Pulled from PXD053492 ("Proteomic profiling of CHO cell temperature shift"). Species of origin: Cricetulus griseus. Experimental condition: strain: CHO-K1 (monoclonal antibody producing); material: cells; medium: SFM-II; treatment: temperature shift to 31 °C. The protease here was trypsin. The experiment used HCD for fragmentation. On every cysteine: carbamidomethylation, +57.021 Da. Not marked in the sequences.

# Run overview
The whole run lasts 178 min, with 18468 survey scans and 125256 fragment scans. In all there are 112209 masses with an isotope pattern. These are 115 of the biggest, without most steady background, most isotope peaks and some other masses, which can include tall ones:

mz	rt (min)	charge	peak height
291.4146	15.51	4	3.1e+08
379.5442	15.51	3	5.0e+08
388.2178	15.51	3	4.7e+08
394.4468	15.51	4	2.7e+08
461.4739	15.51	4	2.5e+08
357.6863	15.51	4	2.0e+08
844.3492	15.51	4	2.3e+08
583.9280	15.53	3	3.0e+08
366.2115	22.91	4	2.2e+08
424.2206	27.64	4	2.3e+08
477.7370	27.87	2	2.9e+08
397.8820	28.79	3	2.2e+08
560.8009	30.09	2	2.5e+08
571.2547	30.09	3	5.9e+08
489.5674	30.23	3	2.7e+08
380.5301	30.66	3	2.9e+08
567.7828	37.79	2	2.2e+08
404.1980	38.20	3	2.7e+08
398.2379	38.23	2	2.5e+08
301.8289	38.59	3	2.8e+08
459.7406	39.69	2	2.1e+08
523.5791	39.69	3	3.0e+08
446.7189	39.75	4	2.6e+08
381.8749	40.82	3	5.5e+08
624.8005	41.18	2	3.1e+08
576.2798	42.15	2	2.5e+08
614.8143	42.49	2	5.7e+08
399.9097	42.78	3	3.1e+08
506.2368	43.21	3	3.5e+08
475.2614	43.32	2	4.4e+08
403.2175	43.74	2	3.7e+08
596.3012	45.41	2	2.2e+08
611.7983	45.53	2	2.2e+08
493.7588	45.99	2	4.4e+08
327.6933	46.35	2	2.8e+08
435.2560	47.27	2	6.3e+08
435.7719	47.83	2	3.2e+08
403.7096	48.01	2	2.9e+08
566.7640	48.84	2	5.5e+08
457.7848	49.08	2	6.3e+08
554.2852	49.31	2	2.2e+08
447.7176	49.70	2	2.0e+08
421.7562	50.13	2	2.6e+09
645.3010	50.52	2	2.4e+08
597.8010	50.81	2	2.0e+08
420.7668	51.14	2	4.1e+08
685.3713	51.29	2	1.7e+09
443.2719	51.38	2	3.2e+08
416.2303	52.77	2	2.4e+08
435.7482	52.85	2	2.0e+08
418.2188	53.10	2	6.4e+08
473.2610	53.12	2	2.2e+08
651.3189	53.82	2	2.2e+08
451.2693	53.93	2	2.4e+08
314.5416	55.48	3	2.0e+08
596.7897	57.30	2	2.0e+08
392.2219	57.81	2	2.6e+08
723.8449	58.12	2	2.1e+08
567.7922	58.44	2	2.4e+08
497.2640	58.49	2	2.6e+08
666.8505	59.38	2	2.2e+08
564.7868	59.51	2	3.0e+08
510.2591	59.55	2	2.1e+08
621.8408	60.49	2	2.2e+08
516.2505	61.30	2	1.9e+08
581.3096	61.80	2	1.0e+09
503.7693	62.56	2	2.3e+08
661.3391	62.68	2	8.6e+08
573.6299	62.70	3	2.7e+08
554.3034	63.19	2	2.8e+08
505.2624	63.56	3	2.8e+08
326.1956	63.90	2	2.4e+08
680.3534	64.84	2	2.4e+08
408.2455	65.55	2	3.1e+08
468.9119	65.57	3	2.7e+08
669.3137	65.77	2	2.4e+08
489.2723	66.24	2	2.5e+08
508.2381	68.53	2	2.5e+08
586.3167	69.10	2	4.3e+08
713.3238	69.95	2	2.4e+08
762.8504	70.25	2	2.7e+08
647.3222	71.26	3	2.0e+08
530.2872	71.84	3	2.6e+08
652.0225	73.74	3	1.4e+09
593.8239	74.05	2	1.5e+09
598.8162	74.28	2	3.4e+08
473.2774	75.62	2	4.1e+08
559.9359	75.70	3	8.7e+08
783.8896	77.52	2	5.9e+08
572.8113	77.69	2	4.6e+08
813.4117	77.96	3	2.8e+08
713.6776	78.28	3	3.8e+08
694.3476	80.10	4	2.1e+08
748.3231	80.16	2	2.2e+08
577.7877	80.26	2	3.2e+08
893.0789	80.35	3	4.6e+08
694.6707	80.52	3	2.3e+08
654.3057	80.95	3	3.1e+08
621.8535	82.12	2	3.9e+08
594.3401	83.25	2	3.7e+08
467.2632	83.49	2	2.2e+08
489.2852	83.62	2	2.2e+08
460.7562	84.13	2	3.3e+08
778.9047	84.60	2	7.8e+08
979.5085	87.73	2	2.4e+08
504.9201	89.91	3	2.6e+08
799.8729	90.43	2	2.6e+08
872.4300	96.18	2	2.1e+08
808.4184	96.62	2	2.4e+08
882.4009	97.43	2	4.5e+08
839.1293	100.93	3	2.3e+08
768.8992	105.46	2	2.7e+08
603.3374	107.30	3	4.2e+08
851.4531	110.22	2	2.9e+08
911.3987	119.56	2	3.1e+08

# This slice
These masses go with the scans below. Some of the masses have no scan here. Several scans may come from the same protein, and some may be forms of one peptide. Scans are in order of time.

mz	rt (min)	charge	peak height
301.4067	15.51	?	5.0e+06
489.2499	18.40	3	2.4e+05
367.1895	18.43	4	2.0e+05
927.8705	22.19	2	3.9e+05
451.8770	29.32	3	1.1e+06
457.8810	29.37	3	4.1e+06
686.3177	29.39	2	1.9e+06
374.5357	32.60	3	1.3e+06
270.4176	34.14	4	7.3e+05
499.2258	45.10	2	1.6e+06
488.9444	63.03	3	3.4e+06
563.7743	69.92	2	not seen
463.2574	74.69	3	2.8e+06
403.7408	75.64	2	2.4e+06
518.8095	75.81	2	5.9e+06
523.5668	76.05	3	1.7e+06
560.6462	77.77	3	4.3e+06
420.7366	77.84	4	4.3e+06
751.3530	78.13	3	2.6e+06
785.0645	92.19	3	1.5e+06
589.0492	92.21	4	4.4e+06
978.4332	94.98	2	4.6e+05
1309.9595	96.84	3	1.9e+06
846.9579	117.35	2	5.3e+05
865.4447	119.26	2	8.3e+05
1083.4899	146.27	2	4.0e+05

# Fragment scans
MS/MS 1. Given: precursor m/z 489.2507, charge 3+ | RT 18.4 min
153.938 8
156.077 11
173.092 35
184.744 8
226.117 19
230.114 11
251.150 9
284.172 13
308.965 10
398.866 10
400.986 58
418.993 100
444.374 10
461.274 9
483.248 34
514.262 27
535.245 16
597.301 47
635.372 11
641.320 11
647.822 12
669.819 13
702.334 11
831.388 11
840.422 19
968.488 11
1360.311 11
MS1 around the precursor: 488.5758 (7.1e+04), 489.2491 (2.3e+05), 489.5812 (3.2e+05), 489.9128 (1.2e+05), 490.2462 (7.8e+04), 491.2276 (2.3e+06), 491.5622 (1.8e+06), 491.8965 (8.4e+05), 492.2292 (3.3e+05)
Peak assignments:
mz,ion
284.172,y2
483.248,p-H2O+++
514.262,b4
535.245,b9++
597.301,b5-H2O
635.372,y5
702.334,b6
831.388,b7
Top candidate: RLEDTSETHLHK
How sure: 90%
From: Small integral membrane protein 4 (Smim4, A0A8C2M3J2)

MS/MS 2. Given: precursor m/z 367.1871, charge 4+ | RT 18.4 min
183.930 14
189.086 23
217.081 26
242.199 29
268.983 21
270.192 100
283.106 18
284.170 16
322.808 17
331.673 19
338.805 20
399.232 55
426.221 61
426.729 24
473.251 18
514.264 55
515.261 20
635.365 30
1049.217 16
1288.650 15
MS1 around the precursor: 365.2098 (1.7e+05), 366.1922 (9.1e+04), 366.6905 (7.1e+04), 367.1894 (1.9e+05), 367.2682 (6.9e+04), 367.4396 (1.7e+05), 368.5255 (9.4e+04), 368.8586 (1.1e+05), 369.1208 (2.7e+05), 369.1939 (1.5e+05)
The same neutral mass as scan 1, at another charge and at about the same time. Recurring here: scan 1's b4, y2 and y5.
Peak assignments:
mz,ion
189.086,int. TS
217.081,int. DT
242.199,a2
270.192,b2
284.170,y2
399.232,b3
426.221,y7++
514.264,b4
635.365,y5
Top candidate: RLEDTSETHLHK
How sure: 99%
From: Small integral membrane protein 4 (Smim4, A0A8C2M3J2)

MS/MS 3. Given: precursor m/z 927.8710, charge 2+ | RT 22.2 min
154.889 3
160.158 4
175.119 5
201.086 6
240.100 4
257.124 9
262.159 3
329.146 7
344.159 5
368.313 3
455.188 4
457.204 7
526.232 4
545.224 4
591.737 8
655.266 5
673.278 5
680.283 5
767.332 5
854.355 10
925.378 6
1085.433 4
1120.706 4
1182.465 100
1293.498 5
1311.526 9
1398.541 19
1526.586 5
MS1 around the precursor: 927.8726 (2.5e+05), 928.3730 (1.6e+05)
Peak assignments:
mz,ion
175.119,y1
201.086,b2
257.124,int. QQ
329.146,b3
457.204,b4
526.232,b5-H2O
591.737,y11++
655.266,b6-H2O
673.278,b6
680.283,y6
854.355,y8
925.378,y9
1085.433,y10
1182.465,y11
1293.498,y12-H2O
1311.526,y12
1398.541,y13
1526.586,y14
Top candidate: AEQQSEPCASSSSESDR
How sure: 99%
From: Putative E3 ubiquitin-protein ligase UBR7 (Ubr7, A0A8C2MUI9)

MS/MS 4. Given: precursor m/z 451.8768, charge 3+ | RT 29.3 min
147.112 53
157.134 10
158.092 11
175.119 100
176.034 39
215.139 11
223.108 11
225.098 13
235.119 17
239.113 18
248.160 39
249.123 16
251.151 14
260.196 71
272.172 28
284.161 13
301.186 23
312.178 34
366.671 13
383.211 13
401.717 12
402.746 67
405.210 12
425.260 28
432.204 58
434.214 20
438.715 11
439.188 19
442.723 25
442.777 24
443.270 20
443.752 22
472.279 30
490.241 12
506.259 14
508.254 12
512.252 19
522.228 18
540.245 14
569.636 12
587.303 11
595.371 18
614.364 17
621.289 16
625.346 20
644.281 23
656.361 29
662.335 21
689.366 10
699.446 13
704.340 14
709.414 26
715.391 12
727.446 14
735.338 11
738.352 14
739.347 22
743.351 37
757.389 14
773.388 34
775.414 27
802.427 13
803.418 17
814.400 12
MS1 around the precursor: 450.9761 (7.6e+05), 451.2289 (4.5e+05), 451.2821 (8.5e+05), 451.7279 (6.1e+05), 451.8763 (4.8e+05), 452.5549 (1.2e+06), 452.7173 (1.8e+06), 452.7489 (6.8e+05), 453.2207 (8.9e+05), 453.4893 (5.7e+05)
Peak assignments:
mz,ion
158.092,y1-NH3
175.119,y1
239.113,b2
272.172,y2
432.204,y3
439.188,b4
522.228,b5-H2O
540.245,b5
743.351,y6
814.400,y7
Top candidate: HTAETADT(-h2o)LCPR
How sure: 45%
Other possibilities: HTAETAD(-h2o)TLCPR, 40%
The site of the modification is ambiguous.
From: Isoleucine--tRNA ligase, mitochondrial (Iars2, A0A8C2MXZ6)

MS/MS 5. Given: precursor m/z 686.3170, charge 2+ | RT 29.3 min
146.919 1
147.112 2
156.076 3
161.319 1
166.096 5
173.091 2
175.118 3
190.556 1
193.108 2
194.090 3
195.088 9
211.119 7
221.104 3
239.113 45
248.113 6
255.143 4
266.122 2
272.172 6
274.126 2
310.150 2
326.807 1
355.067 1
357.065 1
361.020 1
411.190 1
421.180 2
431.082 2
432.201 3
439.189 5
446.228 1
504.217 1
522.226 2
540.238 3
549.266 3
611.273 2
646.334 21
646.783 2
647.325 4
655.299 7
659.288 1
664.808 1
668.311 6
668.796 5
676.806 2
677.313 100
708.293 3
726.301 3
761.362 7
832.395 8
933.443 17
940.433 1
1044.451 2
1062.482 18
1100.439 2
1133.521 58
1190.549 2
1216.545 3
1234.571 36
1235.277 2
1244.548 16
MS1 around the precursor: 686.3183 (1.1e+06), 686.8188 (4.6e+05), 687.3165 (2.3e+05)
Peak assignments:
mz,ion
173.091,int. TA
175.118,y1
211.119,a2
221.104,b2-H2O
239.113,b2
255.143,y2-NH3
272.172,y2
310.150,b3
421.180,b4-H2O
432.201,y3
439.189,b4
522.226,b5-H2O
540.238,b5
611.273,b6
646.334,y5
677.313,p-H2O++
708.293,b7-H2O
726.301,b7
761.362,y6
832.395,y7
933.443,y8
940.433,b9
1062.482,y9
1133.521,y10
1216.545,y11-H2O
1234.571,y11
Top candidate: HTAETADTLCPR
How sure: 99%
From: Isoleucine--tRNA ligase, mitochondrial (Iars2, A0A8C2MXZ6)

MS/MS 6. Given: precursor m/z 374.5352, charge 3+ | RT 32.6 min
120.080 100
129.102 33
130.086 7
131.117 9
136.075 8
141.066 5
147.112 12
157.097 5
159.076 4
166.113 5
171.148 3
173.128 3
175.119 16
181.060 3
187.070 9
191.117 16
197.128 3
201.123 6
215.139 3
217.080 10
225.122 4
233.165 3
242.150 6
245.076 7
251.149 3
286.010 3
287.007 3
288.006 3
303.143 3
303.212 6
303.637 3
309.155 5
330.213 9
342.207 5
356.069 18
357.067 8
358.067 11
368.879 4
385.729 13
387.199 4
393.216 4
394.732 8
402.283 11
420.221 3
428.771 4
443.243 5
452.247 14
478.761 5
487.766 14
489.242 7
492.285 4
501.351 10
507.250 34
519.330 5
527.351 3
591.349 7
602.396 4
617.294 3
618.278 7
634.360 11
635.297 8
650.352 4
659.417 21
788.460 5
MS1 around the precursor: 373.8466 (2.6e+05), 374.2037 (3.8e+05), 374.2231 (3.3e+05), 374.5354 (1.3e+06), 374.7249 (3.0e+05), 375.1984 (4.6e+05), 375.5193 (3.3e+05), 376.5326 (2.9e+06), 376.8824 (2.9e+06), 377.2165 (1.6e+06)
Peak assignments:
mz,ion
120.080,immonium F
141.066,int. GT-H2O
159.076,int. GT
173.128,int. TV-CO
175.119,y1
187.070,int. AD
191.117,a2
201.123,int. TV
217.080,int. DE-CO
245.076,int. DE
303.212,y2
330.213,y6++
385.729,y7-H2O++
394.732,y7++
402.283,y3
443.243,y8-H2O++
452.247,y8++
478.761,y9-H2O++
487.766,y9++
501.351,y4
602.396,y5
659.417,y6
788.460,y7
Top candidate: FADEGTVVKR
How sure: 99%
From: Putative E3 ubiquitin-protein ligase UBR7 (Ubr7, A0A8C2MUI9)

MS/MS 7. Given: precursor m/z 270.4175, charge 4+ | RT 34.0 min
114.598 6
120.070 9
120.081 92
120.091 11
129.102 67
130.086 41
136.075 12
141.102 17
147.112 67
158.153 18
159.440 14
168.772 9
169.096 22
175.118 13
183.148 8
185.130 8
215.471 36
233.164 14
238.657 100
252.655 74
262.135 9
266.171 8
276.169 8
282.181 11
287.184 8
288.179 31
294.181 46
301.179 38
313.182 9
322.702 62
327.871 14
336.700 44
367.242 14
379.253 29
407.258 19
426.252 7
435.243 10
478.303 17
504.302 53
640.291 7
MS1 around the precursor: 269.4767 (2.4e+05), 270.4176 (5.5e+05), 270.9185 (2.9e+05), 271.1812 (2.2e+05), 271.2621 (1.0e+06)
Peak assignments:
mz,ion
120.081,immonium F
129.102,y1-H2O
130.086,y1-NH3
141.102,int. PA-CO
147.112,y1
168.772,b4+++
169.096,int. PA
175.118,b3-H2O++
183.148,a2
185.130,int. AL
252.655,b4++
276.169,y2-H2O
282.181,int. PAL
288.179,y5++
294.181,y2
301.179,b5++
327.871,y8+++
336.700,b6++
367.242,b3
407.258,y3
426.252,y7-NH3++
478.303,y4
504.302,b4
Top candidate: PLRHPALFK
How sure: 99%
From: Transitional endoplasmic reticulum ATPase (Vcp, A0A8C2N386)

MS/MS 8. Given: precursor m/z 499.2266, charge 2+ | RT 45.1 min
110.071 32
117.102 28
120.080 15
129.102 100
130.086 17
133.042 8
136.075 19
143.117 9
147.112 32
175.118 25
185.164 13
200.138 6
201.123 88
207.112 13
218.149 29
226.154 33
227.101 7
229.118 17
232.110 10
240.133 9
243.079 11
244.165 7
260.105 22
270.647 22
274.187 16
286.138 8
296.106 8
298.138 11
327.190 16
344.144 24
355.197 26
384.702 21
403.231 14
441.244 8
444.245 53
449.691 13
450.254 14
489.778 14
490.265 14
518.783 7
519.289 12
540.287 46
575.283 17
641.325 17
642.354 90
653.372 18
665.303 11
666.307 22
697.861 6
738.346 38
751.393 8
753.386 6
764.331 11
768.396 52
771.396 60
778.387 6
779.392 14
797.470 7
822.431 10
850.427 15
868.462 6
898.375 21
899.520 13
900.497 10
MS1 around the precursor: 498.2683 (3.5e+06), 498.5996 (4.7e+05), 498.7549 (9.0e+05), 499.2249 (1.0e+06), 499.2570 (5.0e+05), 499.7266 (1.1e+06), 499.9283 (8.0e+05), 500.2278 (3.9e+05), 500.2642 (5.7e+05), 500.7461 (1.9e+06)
Peak assignments:
mz,ion
129.102,y1-H2O
130.086,y1-NH3
133.042,immonium C(cam)
136.075,immonium Y
147.112,y1
200.138,y2-H2O
201.123,y2-NH3
218.149,y2
232.110,a2
260.105,b2
298.138,int. PEA
444.245,y4
449.691,y7++
575.283,y5
738.346,y6
898.375,y7
Top candidate: VCYMPEAK
How sure: 99%
From: Isoleucine--tRNA ligase, mitochondrial (Iars2, A0A8C2MXZ6)

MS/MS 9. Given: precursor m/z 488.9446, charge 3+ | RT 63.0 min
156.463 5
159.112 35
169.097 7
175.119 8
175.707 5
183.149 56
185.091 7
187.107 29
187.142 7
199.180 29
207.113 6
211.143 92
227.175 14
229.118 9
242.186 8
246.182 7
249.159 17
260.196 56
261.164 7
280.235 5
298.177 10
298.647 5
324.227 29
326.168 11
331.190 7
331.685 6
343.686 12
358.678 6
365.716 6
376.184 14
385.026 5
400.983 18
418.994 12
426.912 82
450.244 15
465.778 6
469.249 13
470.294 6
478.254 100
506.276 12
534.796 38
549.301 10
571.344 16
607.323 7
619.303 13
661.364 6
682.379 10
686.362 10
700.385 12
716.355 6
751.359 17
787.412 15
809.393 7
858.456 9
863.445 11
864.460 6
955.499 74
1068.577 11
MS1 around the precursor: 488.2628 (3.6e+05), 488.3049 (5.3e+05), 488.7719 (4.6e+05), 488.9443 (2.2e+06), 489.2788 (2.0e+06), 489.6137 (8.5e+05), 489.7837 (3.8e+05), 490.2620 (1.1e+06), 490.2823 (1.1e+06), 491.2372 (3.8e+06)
Peak assignments:
mz,ion
159.112,a2
169.097,b2-H2O
187.107,b2
298.177,int. SPL
324.227,int. PLL
343.686,y6++
426.912,y12+++
469.249,y9-H2O++
478.254,y9++
534.796,y10++
549.301,y5
607.323,int. PATHVT
686.362,y6
787.412,y7
858.456,y8
955.499,y9
1068.577,y10
Top candidate: VSPLLPATHVTMAK
How sure: 99%
From: Isoleucine--tRNA ligase, mitochondrial (Iars2, A0A8C2MXZ6)

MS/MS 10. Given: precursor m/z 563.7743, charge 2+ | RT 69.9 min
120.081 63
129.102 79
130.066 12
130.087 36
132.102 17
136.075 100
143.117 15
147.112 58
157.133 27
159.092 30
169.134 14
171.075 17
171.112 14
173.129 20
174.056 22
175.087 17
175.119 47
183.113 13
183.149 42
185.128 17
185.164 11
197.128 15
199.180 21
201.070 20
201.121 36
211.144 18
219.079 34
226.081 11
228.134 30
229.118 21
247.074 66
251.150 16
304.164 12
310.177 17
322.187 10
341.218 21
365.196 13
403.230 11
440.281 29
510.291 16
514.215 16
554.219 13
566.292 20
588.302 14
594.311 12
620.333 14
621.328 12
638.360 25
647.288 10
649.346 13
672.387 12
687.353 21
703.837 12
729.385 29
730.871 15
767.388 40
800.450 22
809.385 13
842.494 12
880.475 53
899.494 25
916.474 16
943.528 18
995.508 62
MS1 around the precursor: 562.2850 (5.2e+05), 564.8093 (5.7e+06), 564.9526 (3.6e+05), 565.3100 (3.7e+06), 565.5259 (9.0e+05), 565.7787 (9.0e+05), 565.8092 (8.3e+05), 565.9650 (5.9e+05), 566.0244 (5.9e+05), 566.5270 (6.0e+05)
Peak assignments:
mz,ion
129.102,y1-H2O
130.087,y1-NH3
136.075,immonium Y
147.112,y1
219.079,a2
247.074,b2
310.177,y2
510.291,y4
620.333,y5-H2O
621.328,y5-NH3
638.360,y5
767.388,y6
880.475,y7
995.508,y8
Top candidate: MDLEQSLYK
How sure: 99%
From: Putative global transcription activator SNF2L1 (H671_xg20532, A0A061HZP4)

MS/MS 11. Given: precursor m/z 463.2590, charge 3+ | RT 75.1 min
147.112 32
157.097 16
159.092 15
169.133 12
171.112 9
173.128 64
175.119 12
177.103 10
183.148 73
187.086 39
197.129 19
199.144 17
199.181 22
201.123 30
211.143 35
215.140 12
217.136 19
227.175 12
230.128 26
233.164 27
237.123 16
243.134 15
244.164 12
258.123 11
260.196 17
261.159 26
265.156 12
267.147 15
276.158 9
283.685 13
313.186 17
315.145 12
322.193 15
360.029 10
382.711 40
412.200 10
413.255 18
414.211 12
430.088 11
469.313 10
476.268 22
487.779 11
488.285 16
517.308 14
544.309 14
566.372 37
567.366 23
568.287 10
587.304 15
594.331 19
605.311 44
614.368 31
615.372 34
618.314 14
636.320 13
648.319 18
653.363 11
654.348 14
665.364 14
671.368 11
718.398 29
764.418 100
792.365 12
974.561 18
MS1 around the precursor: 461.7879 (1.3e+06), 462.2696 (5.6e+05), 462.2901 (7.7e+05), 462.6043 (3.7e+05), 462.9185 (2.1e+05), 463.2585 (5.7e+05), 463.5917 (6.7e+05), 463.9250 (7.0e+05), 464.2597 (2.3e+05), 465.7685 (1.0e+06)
Peak assignments:
mz,ion
147.112,y1
159.092,immonium W
230.128,a2
258.123,b2
267.147,y2-NH3
315.145,b3
382.711,y6++
414.211,b4
487.779,y8++
618.314,int. PVFHH
764.418,y6
974.561,y8
Top candidate: AWGVPIPVFHHK
How sure: 90%
From: Isoleucine--tRNA ligase, mitochondrial (Iars2, A0A8C2MXZ6)

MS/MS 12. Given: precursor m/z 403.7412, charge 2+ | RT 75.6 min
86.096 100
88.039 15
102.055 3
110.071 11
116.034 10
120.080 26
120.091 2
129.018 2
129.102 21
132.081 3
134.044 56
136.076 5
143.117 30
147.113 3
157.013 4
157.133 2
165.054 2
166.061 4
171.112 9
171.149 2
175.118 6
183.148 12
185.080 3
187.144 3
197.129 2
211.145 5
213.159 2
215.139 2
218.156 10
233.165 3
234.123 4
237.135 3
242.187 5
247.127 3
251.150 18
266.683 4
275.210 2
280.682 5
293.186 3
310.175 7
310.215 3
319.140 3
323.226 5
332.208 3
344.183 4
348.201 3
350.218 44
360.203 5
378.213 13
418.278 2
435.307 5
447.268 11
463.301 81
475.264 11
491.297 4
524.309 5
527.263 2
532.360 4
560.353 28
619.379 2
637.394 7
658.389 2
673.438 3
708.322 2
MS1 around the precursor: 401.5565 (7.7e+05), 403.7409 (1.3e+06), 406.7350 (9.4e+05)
Peak assignments:
mz,ion
86.096,immonium L/I
88.039,immonium D
110.071,immonium H
116.034,y1-H2O
134.044,y1
183.148,int. LP-CO
211.145,int. LP
213.159,int. VL
237.135,int. HV
247.127,y2
251.150,b2
280.682,b5++
332.208,b3-H2O
344.183,y3
350.218,b3
435.307,a4
447.268,int. HVLP
463.301,b4
532.360,a5
560.353,b5
673.438,b6
Top candidate: IHVLPID
How sure: 90%
From: Transitional endoplasmic reticulum ATPase (Vcp, A0A8C2N386)

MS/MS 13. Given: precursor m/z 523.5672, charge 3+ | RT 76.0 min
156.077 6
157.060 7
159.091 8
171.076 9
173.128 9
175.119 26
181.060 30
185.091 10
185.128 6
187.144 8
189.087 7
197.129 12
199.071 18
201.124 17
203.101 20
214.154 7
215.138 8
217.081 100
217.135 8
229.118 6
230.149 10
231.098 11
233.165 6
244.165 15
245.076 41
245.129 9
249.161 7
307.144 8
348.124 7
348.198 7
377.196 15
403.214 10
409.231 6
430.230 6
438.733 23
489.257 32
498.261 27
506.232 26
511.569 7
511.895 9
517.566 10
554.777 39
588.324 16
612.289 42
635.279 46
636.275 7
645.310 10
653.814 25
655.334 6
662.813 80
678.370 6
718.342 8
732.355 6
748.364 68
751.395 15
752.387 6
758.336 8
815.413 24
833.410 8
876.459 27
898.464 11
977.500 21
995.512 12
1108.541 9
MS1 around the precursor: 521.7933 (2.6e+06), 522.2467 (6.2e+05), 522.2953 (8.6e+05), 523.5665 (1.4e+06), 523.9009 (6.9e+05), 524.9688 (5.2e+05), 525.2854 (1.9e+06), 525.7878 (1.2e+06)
Peak assignments:
mz,ion
175.119,y1
189.087,a2
199.071,b2-H2O
217.081,b2
245.076,int. ED
348.124,int. DMT
438.733,y6++
489.257,y7++
517.566,p-H2O+++
554.777,y8++
612.289,y9++
635.279,y4
748.364,y5
876.459,y6
977.500,y7
1108.541,y8
Top candidate: SEEDMTKLCYHR
How sure: 99%
From: UDP-N-acetylglucosamine--peptide N-acetylglucosaminyltransferase 110 kDa subunit (H671_xg20119, A0A061HYQ7)

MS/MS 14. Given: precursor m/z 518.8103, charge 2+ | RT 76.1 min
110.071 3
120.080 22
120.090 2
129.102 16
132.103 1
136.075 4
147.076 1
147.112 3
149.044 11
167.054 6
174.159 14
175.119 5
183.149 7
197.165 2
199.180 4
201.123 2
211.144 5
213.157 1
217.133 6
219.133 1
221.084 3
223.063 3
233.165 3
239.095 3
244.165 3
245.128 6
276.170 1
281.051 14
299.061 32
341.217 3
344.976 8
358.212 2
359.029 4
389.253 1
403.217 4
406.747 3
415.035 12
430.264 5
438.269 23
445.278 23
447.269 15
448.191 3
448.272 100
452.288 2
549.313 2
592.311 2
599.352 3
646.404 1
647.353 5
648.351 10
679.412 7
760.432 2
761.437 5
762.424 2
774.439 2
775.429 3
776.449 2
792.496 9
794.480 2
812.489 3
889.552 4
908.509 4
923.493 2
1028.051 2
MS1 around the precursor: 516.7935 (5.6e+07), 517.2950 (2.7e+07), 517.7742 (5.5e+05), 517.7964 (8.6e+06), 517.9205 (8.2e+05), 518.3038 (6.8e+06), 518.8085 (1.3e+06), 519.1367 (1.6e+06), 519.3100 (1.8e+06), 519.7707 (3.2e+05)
Peak assignments:
mz,ion
120.080,immonium F
129.102,y1-H2O
147.112,y1
217.133,a2
244.165,y2
245.128,b2
341.217,y3
358.212,b3
438.269,y4
445.278,y8++
452.288,int. PLLQ
599.352,b5
679.412,y6
792.496,y7
889.552,y8
Top candidate: FPLLQPPPK
How sure: 99%
From: Isoleucine--tRNA ligase, mitochondrial (Iars2, A0A8C2MXZ6)

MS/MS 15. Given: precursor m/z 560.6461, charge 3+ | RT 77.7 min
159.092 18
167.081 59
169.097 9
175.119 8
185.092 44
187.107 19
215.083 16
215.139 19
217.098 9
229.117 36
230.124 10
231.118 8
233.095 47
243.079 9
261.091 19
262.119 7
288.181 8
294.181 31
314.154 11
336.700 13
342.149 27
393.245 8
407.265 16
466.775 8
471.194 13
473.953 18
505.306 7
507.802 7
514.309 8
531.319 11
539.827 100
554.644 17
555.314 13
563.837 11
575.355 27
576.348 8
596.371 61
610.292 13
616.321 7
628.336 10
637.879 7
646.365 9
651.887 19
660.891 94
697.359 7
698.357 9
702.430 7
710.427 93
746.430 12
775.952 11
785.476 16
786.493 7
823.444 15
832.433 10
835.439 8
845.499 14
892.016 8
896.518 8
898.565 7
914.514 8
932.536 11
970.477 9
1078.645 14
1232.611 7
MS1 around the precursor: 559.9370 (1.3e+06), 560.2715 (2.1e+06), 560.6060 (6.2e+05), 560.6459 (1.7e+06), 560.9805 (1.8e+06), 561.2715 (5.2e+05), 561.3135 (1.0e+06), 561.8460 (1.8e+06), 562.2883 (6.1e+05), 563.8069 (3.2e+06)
Against scan 7, the neutral mass is about 601.28 Da heavier. Recurring here: scan 7's y2, y3 and y5++.
Peak assignments:
mz,ion
169.097,int. PA
229.117,int. VE
231.118,int. MV
233.095,a2
243.079,b2-H2O
261.091,b2
288.181,y5++
294.181,y2
342.149,b3-H2O
407.265,y3
471.194,b4-H2O
473.953,y12+++
531.319,y9-NH3++
539.827,y9++
554.644,p-H2O+++
575.355,y5
596.371,y10++
628.336,b11-H2O++
651.887,y11-H2O++
660.891,y11++
710.427,y12++
775.952,y13++
1078.645,y9
Top candidate: EMVELPLRHPALFK
How sure: 99%
From: Transitional endoplasmic reticulum ATPase (Vcp, A0A8C2N386)

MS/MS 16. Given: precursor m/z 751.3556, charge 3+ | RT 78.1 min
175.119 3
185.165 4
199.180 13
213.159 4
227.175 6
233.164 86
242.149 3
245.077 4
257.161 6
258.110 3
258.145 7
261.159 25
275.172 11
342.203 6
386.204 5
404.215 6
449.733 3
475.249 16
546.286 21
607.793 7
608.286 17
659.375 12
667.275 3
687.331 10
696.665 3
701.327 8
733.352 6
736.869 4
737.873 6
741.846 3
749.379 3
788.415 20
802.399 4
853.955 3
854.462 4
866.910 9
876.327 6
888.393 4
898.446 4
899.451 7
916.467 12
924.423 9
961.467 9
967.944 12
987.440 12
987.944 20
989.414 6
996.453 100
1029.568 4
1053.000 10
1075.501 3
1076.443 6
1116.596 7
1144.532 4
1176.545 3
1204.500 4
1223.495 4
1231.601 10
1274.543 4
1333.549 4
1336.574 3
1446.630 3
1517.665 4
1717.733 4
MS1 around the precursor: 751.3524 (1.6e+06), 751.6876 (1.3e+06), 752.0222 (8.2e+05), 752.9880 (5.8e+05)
Peak assignments:
mz,ion
233.164,a2
242.149,int. LQ
245.077,int. DE
257.161,y2-H2O
258.110,int. QE
258.145,y2-NH3
261.159,b2
275.172,y2
386.204,y3-H2O
404.215,y3
449.733,y8-H2O++
475.249,y4
546.286,y5
607.793,y11-NH3++
659.375,y6
737.873,y13++
788.415,y7
802.399,y14++
866.910,y15++
898.446,y8-H2O
899.451,y8-NH3
916.467,y8
924.423,y16++
967.944,y17++
987.440,y18-H2O++
987.944,y18-NH3++
996.453,y18++
1029.568,y9
1053.000,y19++
1116.596,y10
1223.495,b11
1231.601,y11
1336.574,b12
1446.630,b13-H2O
Top candidate: FLGSDEEDKDSLQELAAEQK
How sure: 99%
From: Nuclear pore complex protein Nup88 isoform X2 (Nup88, A0A8C2QGG9)

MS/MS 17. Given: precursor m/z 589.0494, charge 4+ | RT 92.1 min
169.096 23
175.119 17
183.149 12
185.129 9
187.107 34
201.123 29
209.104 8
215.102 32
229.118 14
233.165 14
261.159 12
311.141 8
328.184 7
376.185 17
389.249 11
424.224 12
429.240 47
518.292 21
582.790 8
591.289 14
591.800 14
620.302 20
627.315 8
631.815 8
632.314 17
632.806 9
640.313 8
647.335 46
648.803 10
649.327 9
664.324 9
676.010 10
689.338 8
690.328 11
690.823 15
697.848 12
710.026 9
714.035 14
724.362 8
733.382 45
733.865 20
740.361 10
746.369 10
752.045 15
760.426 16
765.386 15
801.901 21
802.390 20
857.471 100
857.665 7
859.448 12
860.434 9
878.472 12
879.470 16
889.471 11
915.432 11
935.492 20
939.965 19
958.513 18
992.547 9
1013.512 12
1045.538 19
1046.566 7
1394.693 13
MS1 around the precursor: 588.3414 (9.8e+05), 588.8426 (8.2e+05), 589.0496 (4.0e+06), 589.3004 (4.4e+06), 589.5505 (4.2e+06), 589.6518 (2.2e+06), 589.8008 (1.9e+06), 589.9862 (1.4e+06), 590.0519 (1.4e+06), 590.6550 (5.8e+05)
Peak assignments:
mz,ion
169.096,int. AP
175.119,y1
187.107,a2
201.123,int. DL-CO
209.104,int. HA
215.102,b2
229.118,int. DL
233.165,int. LF-CO
261.159,int. LF
311.141,int. FY
328.184,b3
376.185,int. DLF
389.249,y3
424.224,int. LFY
429.240,y7++
518.292,y4
591.800,y10++
620.302,b5-H2O
640.313,y11-H2O++
647.335,y5
649.327,y11++
676.010,y17+++
689.338,b18+++
697.848,y12++
724.362,y13-H2O++
733.382,y13++
752.045,y19+++
760.426,y6
801.901,y14++
857.471,y7
939.965,y16++
958.513,y8
1013.512,y17++
1045.538,y9
1394.693,y12
Top candidate: VDLFYLHAPDHSTPIEETLR
How sure: 99%
From: Aflatoxin B1 aldehyde reductase member 2 isoform X2 (LOC100751755, A0A8C2M8R7)

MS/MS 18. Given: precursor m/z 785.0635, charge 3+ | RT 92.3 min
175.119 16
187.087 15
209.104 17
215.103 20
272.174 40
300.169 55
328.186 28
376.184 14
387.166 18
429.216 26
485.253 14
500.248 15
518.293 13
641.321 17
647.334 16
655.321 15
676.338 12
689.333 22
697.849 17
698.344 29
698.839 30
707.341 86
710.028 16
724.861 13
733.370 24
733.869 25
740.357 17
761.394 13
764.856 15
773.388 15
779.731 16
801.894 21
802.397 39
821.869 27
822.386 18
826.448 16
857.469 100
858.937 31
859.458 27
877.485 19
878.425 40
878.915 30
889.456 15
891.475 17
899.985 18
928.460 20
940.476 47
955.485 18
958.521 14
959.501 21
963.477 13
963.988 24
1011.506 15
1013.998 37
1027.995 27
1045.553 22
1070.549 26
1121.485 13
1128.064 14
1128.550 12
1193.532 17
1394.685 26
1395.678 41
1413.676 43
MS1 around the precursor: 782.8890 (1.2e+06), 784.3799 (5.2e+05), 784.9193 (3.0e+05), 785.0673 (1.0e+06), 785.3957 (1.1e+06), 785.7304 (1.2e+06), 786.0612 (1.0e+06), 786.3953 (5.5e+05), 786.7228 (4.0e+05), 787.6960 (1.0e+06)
The same neutral mass as scan 17, in a different charge state and at about the same time. The peaks in common include scan 17's y5, y7, y8, y9, y12, y12++, y13++ and y14++.
Peak assignments:
mz,ion
175.119,y1
215.103,b2
328.186,b3
376.184,int. DLF
485.253,int. YLHA
518.293,y4
647.334,y5
689.333,b12-H2O++
697.849,y12++
698.344,b12++
724.861,y13-NH3++
733.370,y13++
733.869,y13++ isotope
801.894,y14++
802.397,y14++ isotope
857.469,y7
958.521,y8
959.501,b8
1045.553,y9
1394.685,y12
1395.678,b12
Top candidate: VDLFYLHAPDHSTPIEETLR
How sure: 99%
From: Aflatoxin B1 aldehyde reductase member 2 isoform X2 (LOC100751755, A0A8C2M8R7)

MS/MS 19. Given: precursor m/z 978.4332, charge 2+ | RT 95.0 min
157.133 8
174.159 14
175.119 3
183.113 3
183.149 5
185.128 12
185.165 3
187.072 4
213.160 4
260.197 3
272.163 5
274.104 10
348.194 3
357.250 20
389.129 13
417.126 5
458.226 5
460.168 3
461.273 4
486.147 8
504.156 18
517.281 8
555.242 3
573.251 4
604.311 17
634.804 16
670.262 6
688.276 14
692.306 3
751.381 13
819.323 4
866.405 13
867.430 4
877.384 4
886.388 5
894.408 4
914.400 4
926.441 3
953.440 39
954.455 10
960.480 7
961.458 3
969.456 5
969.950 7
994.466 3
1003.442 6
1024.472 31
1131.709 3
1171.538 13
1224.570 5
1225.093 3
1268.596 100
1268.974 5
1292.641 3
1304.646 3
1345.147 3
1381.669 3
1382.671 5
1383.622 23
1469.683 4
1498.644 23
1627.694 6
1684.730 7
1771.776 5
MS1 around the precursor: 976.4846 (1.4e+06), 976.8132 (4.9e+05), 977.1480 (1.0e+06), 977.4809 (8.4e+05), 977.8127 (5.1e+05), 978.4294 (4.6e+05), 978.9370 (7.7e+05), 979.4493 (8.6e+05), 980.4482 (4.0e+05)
Peak assignments:
mz,ion
157.133,a2
185.128,b2
187.072,int. GE
260.197,y2
272.163,b3
274.104,int. SGE
357.250,y3
389.129,int. SGED
417.126,int. GEDD
458.226,b5
517.281,y4
555.242,b6-H2O
573.251,b6
604.311,y5
634.804,y11++
670.262,b7-H2O
688.276,b7
692.306,y12++
751.381,y6
866.405,y7
877.384,y16-H2O++
886.388,y16++
914.400,b9-H2O
953.440,y8
1003.442,b10
1024.472,y9
1171.538,y10
1268.596,y11
1383.622,y12
1498.644,y13
1627.694,y14
1684.730,y15
1771.776,y16
Top candidate: LASGEDDPFASDFSCPIK
How sure: 99%
From: Nuclear pore complex protein Nup88 isoform X2 (Nup88, A0A8C2QGG9)

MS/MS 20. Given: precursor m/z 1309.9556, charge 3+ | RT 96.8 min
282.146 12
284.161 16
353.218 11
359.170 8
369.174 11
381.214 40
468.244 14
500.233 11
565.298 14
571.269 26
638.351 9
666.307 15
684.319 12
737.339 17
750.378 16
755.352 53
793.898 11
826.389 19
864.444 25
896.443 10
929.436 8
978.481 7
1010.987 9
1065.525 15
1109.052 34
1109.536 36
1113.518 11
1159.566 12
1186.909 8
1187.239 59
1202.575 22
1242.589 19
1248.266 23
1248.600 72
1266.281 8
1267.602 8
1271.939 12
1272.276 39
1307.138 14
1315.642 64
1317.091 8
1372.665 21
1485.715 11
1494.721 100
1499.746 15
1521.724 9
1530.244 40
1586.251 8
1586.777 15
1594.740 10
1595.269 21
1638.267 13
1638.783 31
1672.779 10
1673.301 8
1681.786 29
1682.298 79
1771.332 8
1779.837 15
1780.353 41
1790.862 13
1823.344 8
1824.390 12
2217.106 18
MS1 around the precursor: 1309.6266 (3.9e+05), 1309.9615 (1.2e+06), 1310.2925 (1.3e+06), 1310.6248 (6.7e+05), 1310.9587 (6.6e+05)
Peak assignments:
mz,ion
896.443,b17++
1494.721,y13-NH3
1586.251,b29++
Top candidate: QHQKSM(ox)SASVHPNKASGLPPTESNCEVPRPSTAPQR selected as M+1
How sure: 15%
Other possibilities: ALDPAAAAY(ph)LFQRQLSPTPGYPSQYQLYAM(ox)ENTR, 10%; ALDPAAAAYLFQRQLSPTPGYPSQYQLYAM(ox)ENT(ph)R, 5%; anything else, 70%

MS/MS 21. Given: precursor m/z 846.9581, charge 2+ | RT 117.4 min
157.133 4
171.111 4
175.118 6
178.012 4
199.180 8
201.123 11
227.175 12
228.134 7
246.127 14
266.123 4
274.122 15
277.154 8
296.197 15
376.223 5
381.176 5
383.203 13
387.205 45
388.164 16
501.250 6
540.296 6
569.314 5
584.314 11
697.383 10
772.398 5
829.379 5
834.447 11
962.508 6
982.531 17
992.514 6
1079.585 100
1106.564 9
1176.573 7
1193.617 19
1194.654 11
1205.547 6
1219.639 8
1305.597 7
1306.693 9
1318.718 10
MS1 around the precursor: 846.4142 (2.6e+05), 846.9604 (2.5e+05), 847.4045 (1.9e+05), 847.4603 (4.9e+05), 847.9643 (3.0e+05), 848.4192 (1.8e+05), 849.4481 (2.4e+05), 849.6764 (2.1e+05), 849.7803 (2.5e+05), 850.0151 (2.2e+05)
Peak assignments:
mz,ion
199.180,a2
227.175,b2
228.134,y2-H2O
246.127,int. LC-CO
266.123,int. HQ
274.122,int. LC
383.203,y3
387.205,b3
388.164,int. CIN
501.250,int. LCIN
540.296,y9++
772.398,y6
982.531,y8
1079.585,y9
1193.617,y10
Top candidate: LLCINPPLFEIHQV
How sure: 99%
From: Nuclear pore complex protein Nup88 isoform X2 (Nup88, A0A8C2QGG9)

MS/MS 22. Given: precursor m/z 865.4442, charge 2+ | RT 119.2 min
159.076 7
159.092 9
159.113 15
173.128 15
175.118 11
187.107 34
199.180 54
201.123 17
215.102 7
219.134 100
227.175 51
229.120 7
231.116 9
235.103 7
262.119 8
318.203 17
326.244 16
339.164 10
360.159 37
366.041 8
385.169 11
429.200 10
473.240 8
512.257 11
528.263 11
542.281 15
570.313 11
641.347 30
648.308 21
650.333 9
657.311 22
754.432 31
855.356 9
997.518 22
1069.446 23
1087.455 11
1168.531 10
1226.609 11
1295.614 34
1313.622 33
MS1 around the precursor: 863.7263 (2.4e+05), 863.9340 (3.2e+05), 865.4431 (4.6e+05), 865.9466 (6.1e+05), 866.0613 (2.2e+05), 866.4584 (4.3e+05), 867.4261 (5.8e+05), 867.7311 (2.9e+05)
Peak assignments:
mz,ion
159.113,int. SV-CO
187.107,int. SV
199.180,a2
201.123,y2-H2O
215.102,int. VD
219.134,y2
227.175,b2
318.203,y3
326.244,b3
429.200,int. DEAI
570.313,b5
641.347,b6
754.432,b7
997.518,b9
1295.614,b12-H2O
1313.622,b12
Top candidate: LIVDEAINEDNSVVSL
How sure: 99%
From: Transitional endoplasmic reticulum ATPase (Vcp, A0A8C2N386)

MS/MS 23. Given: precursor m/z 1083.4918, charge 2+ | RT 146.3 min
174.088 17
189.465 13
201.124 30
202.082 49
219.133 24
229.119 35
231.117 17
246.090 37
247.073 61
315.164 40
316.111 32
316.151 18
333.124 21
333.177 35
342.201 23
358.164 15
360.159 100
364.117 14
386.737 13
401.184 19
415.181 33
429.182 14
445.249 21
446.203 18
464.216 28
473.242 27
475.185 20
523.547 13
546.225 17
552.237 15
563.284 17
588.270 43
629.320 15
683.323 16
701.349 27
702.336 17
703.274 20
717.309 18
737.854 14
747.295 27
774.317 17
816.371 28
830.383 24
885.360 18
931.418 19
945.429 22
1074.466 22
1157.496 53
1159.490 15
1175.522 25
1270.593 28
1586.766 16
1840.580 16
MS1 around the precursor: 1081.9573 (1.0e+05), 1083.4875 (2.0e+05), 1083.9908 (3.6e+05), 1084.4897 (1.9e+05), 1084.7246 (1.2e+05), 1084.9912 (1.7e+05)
Peak assignments:
mz,ion
174.088,int. NS-CO
201.124,y2-H2O
202.082,int. NS
219.133,y2
229.119,int. DL
231.117,int. VM
246.090,int. MN
247.073,b2
315.164,y3-H2O
316.111,int. DAE
316.151,y3-NH3
333.124,int. MNS
333.177,y3
342.201,int. DLI
360.159,b3
415.181,int. DAEV
445.249,a4
446.203,y4-H2O
464.216,y4
473.242,b4
563.284,y5
588.270,b5
701.349,b6
830.383,b7
945.429,b8
1074.466,b9
1157.496,b10-H2O
1175.522,b10
1270.593,b11-H2O
Top candidate: MDLIDLEDETIDAEVMNSL
How sure: 99%
From: Transitional endoplasmic reticulum ATPase (Vcp, A0A8C2N386)

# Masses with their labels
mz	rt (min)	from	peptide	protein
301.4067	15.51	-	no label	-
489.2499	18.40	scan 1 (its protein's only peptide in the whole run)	RLEDTSETHLHK	Smim4 (rests on one peptide)
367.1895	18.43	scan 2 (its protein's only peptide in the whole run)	RLEDTSETHLHK	Smim4 (rests on one peptide)
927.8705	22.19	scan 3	AEQQSEPCASSSSESDR	Ubr7
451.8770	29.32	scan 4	HTAETADT(-h2o)LCPR (site uncertain)	Iars2
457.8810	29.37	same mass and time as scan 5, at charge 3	HTAETADTLCPR	Iars2
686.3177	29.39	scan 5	HTAETADTLCPR	Iars2
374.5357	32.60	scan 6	FADEGTVVKR	Ubr7
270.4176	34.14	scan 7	PLRHPALFK	Vcp
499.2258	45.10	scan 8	VCYMPEAK	Iars2
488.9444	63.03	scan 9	VSPLLPATHVTMAK	Iars2
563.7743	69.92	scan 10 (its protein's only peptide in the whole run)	MDLEQSLYK	Putative global transcription activator SNF2L1 (A0A061HZP4) (rests on one peptide)
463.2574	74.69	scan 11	AWGVPIPVFHHK	Iars2
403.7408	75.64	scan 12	IHVLPID	Vcp
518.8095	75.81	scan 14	FPLLQPPPK	Iars2
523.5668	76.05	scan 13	SEEDMTKLCYHR	UDP-N-acetylglucosamine--peptide N-acetylglucosaminyltransferase 110 kDa subunit (A0A061HYQ7)
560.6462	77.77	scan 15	EMVELPLRHPALFK	Vcp
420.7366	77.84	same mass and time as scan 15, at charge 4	EMVELPLRHPALFK	Vcp
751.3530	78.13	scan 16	FLGSDEEDKDSLQELAAEQK	Nup88
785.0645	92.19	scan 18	VDLFYLHAPDHSTPIEETLR	Aflatoxin B1 aldehyde reductase member 2 isoform X2 (A0A8C2M8R7)
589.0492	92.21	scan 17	VDLFYLHAPDHSTPIEETLR	Aflatoxin B1 aldehyde reductase member 2 isoform X2 (A0A8C2M8R7)
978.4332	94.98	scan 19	LASGEDDPFASDFSCPIK	Nup88
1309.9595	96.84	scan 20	QHQKSM(ox)SASVHPNKASGLPPTESNCEVPRPSTAPQR selected as M+1 (only a guess)	-
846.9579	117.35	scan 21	LLCINPPLFEIHQV	Nup88
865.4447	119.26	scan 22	LIVDEAINEDNSVVSL	Vcp
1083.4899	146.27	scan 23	MDLIDLEDETIDAEVMNSL	Vcp

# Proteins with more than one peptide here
- Scans 3 and 6: 2 peptides of Putative E3 ubiquitin-protein ligase UBR7 (Ubr7, A0A8C2MUI9). These scans cover residues 253-269 and 390-399 of its 425 residues.
- Scans 4, 5, 8, 9, 11 and 14: 5 peptides of Isoleucine--tRNA ligase, mitochondrial (Iars2, A0A8C2MXZ6). These scans cover residues 273-281, 310-317, 373-386, 527-538 and 993-1004 of its 1012 residues.
- Scans 7, 12, 15, 22 and 23: 5 peptides of Transitional endoplasmic reticulum ATPase (Vcp, A0A8C2N386). These scans cover residues 26-41, 114-120, 218-231 and 427-445 of its 806 residues.
- Scans 16, 19 and 21: 3 peptides of Nuclear pore complex protein Nup88 isoform X2 (Nup88, A0A8C2QGG9). These scans cover residues 108-121, 384-401 and 434-453 of its 748 residues.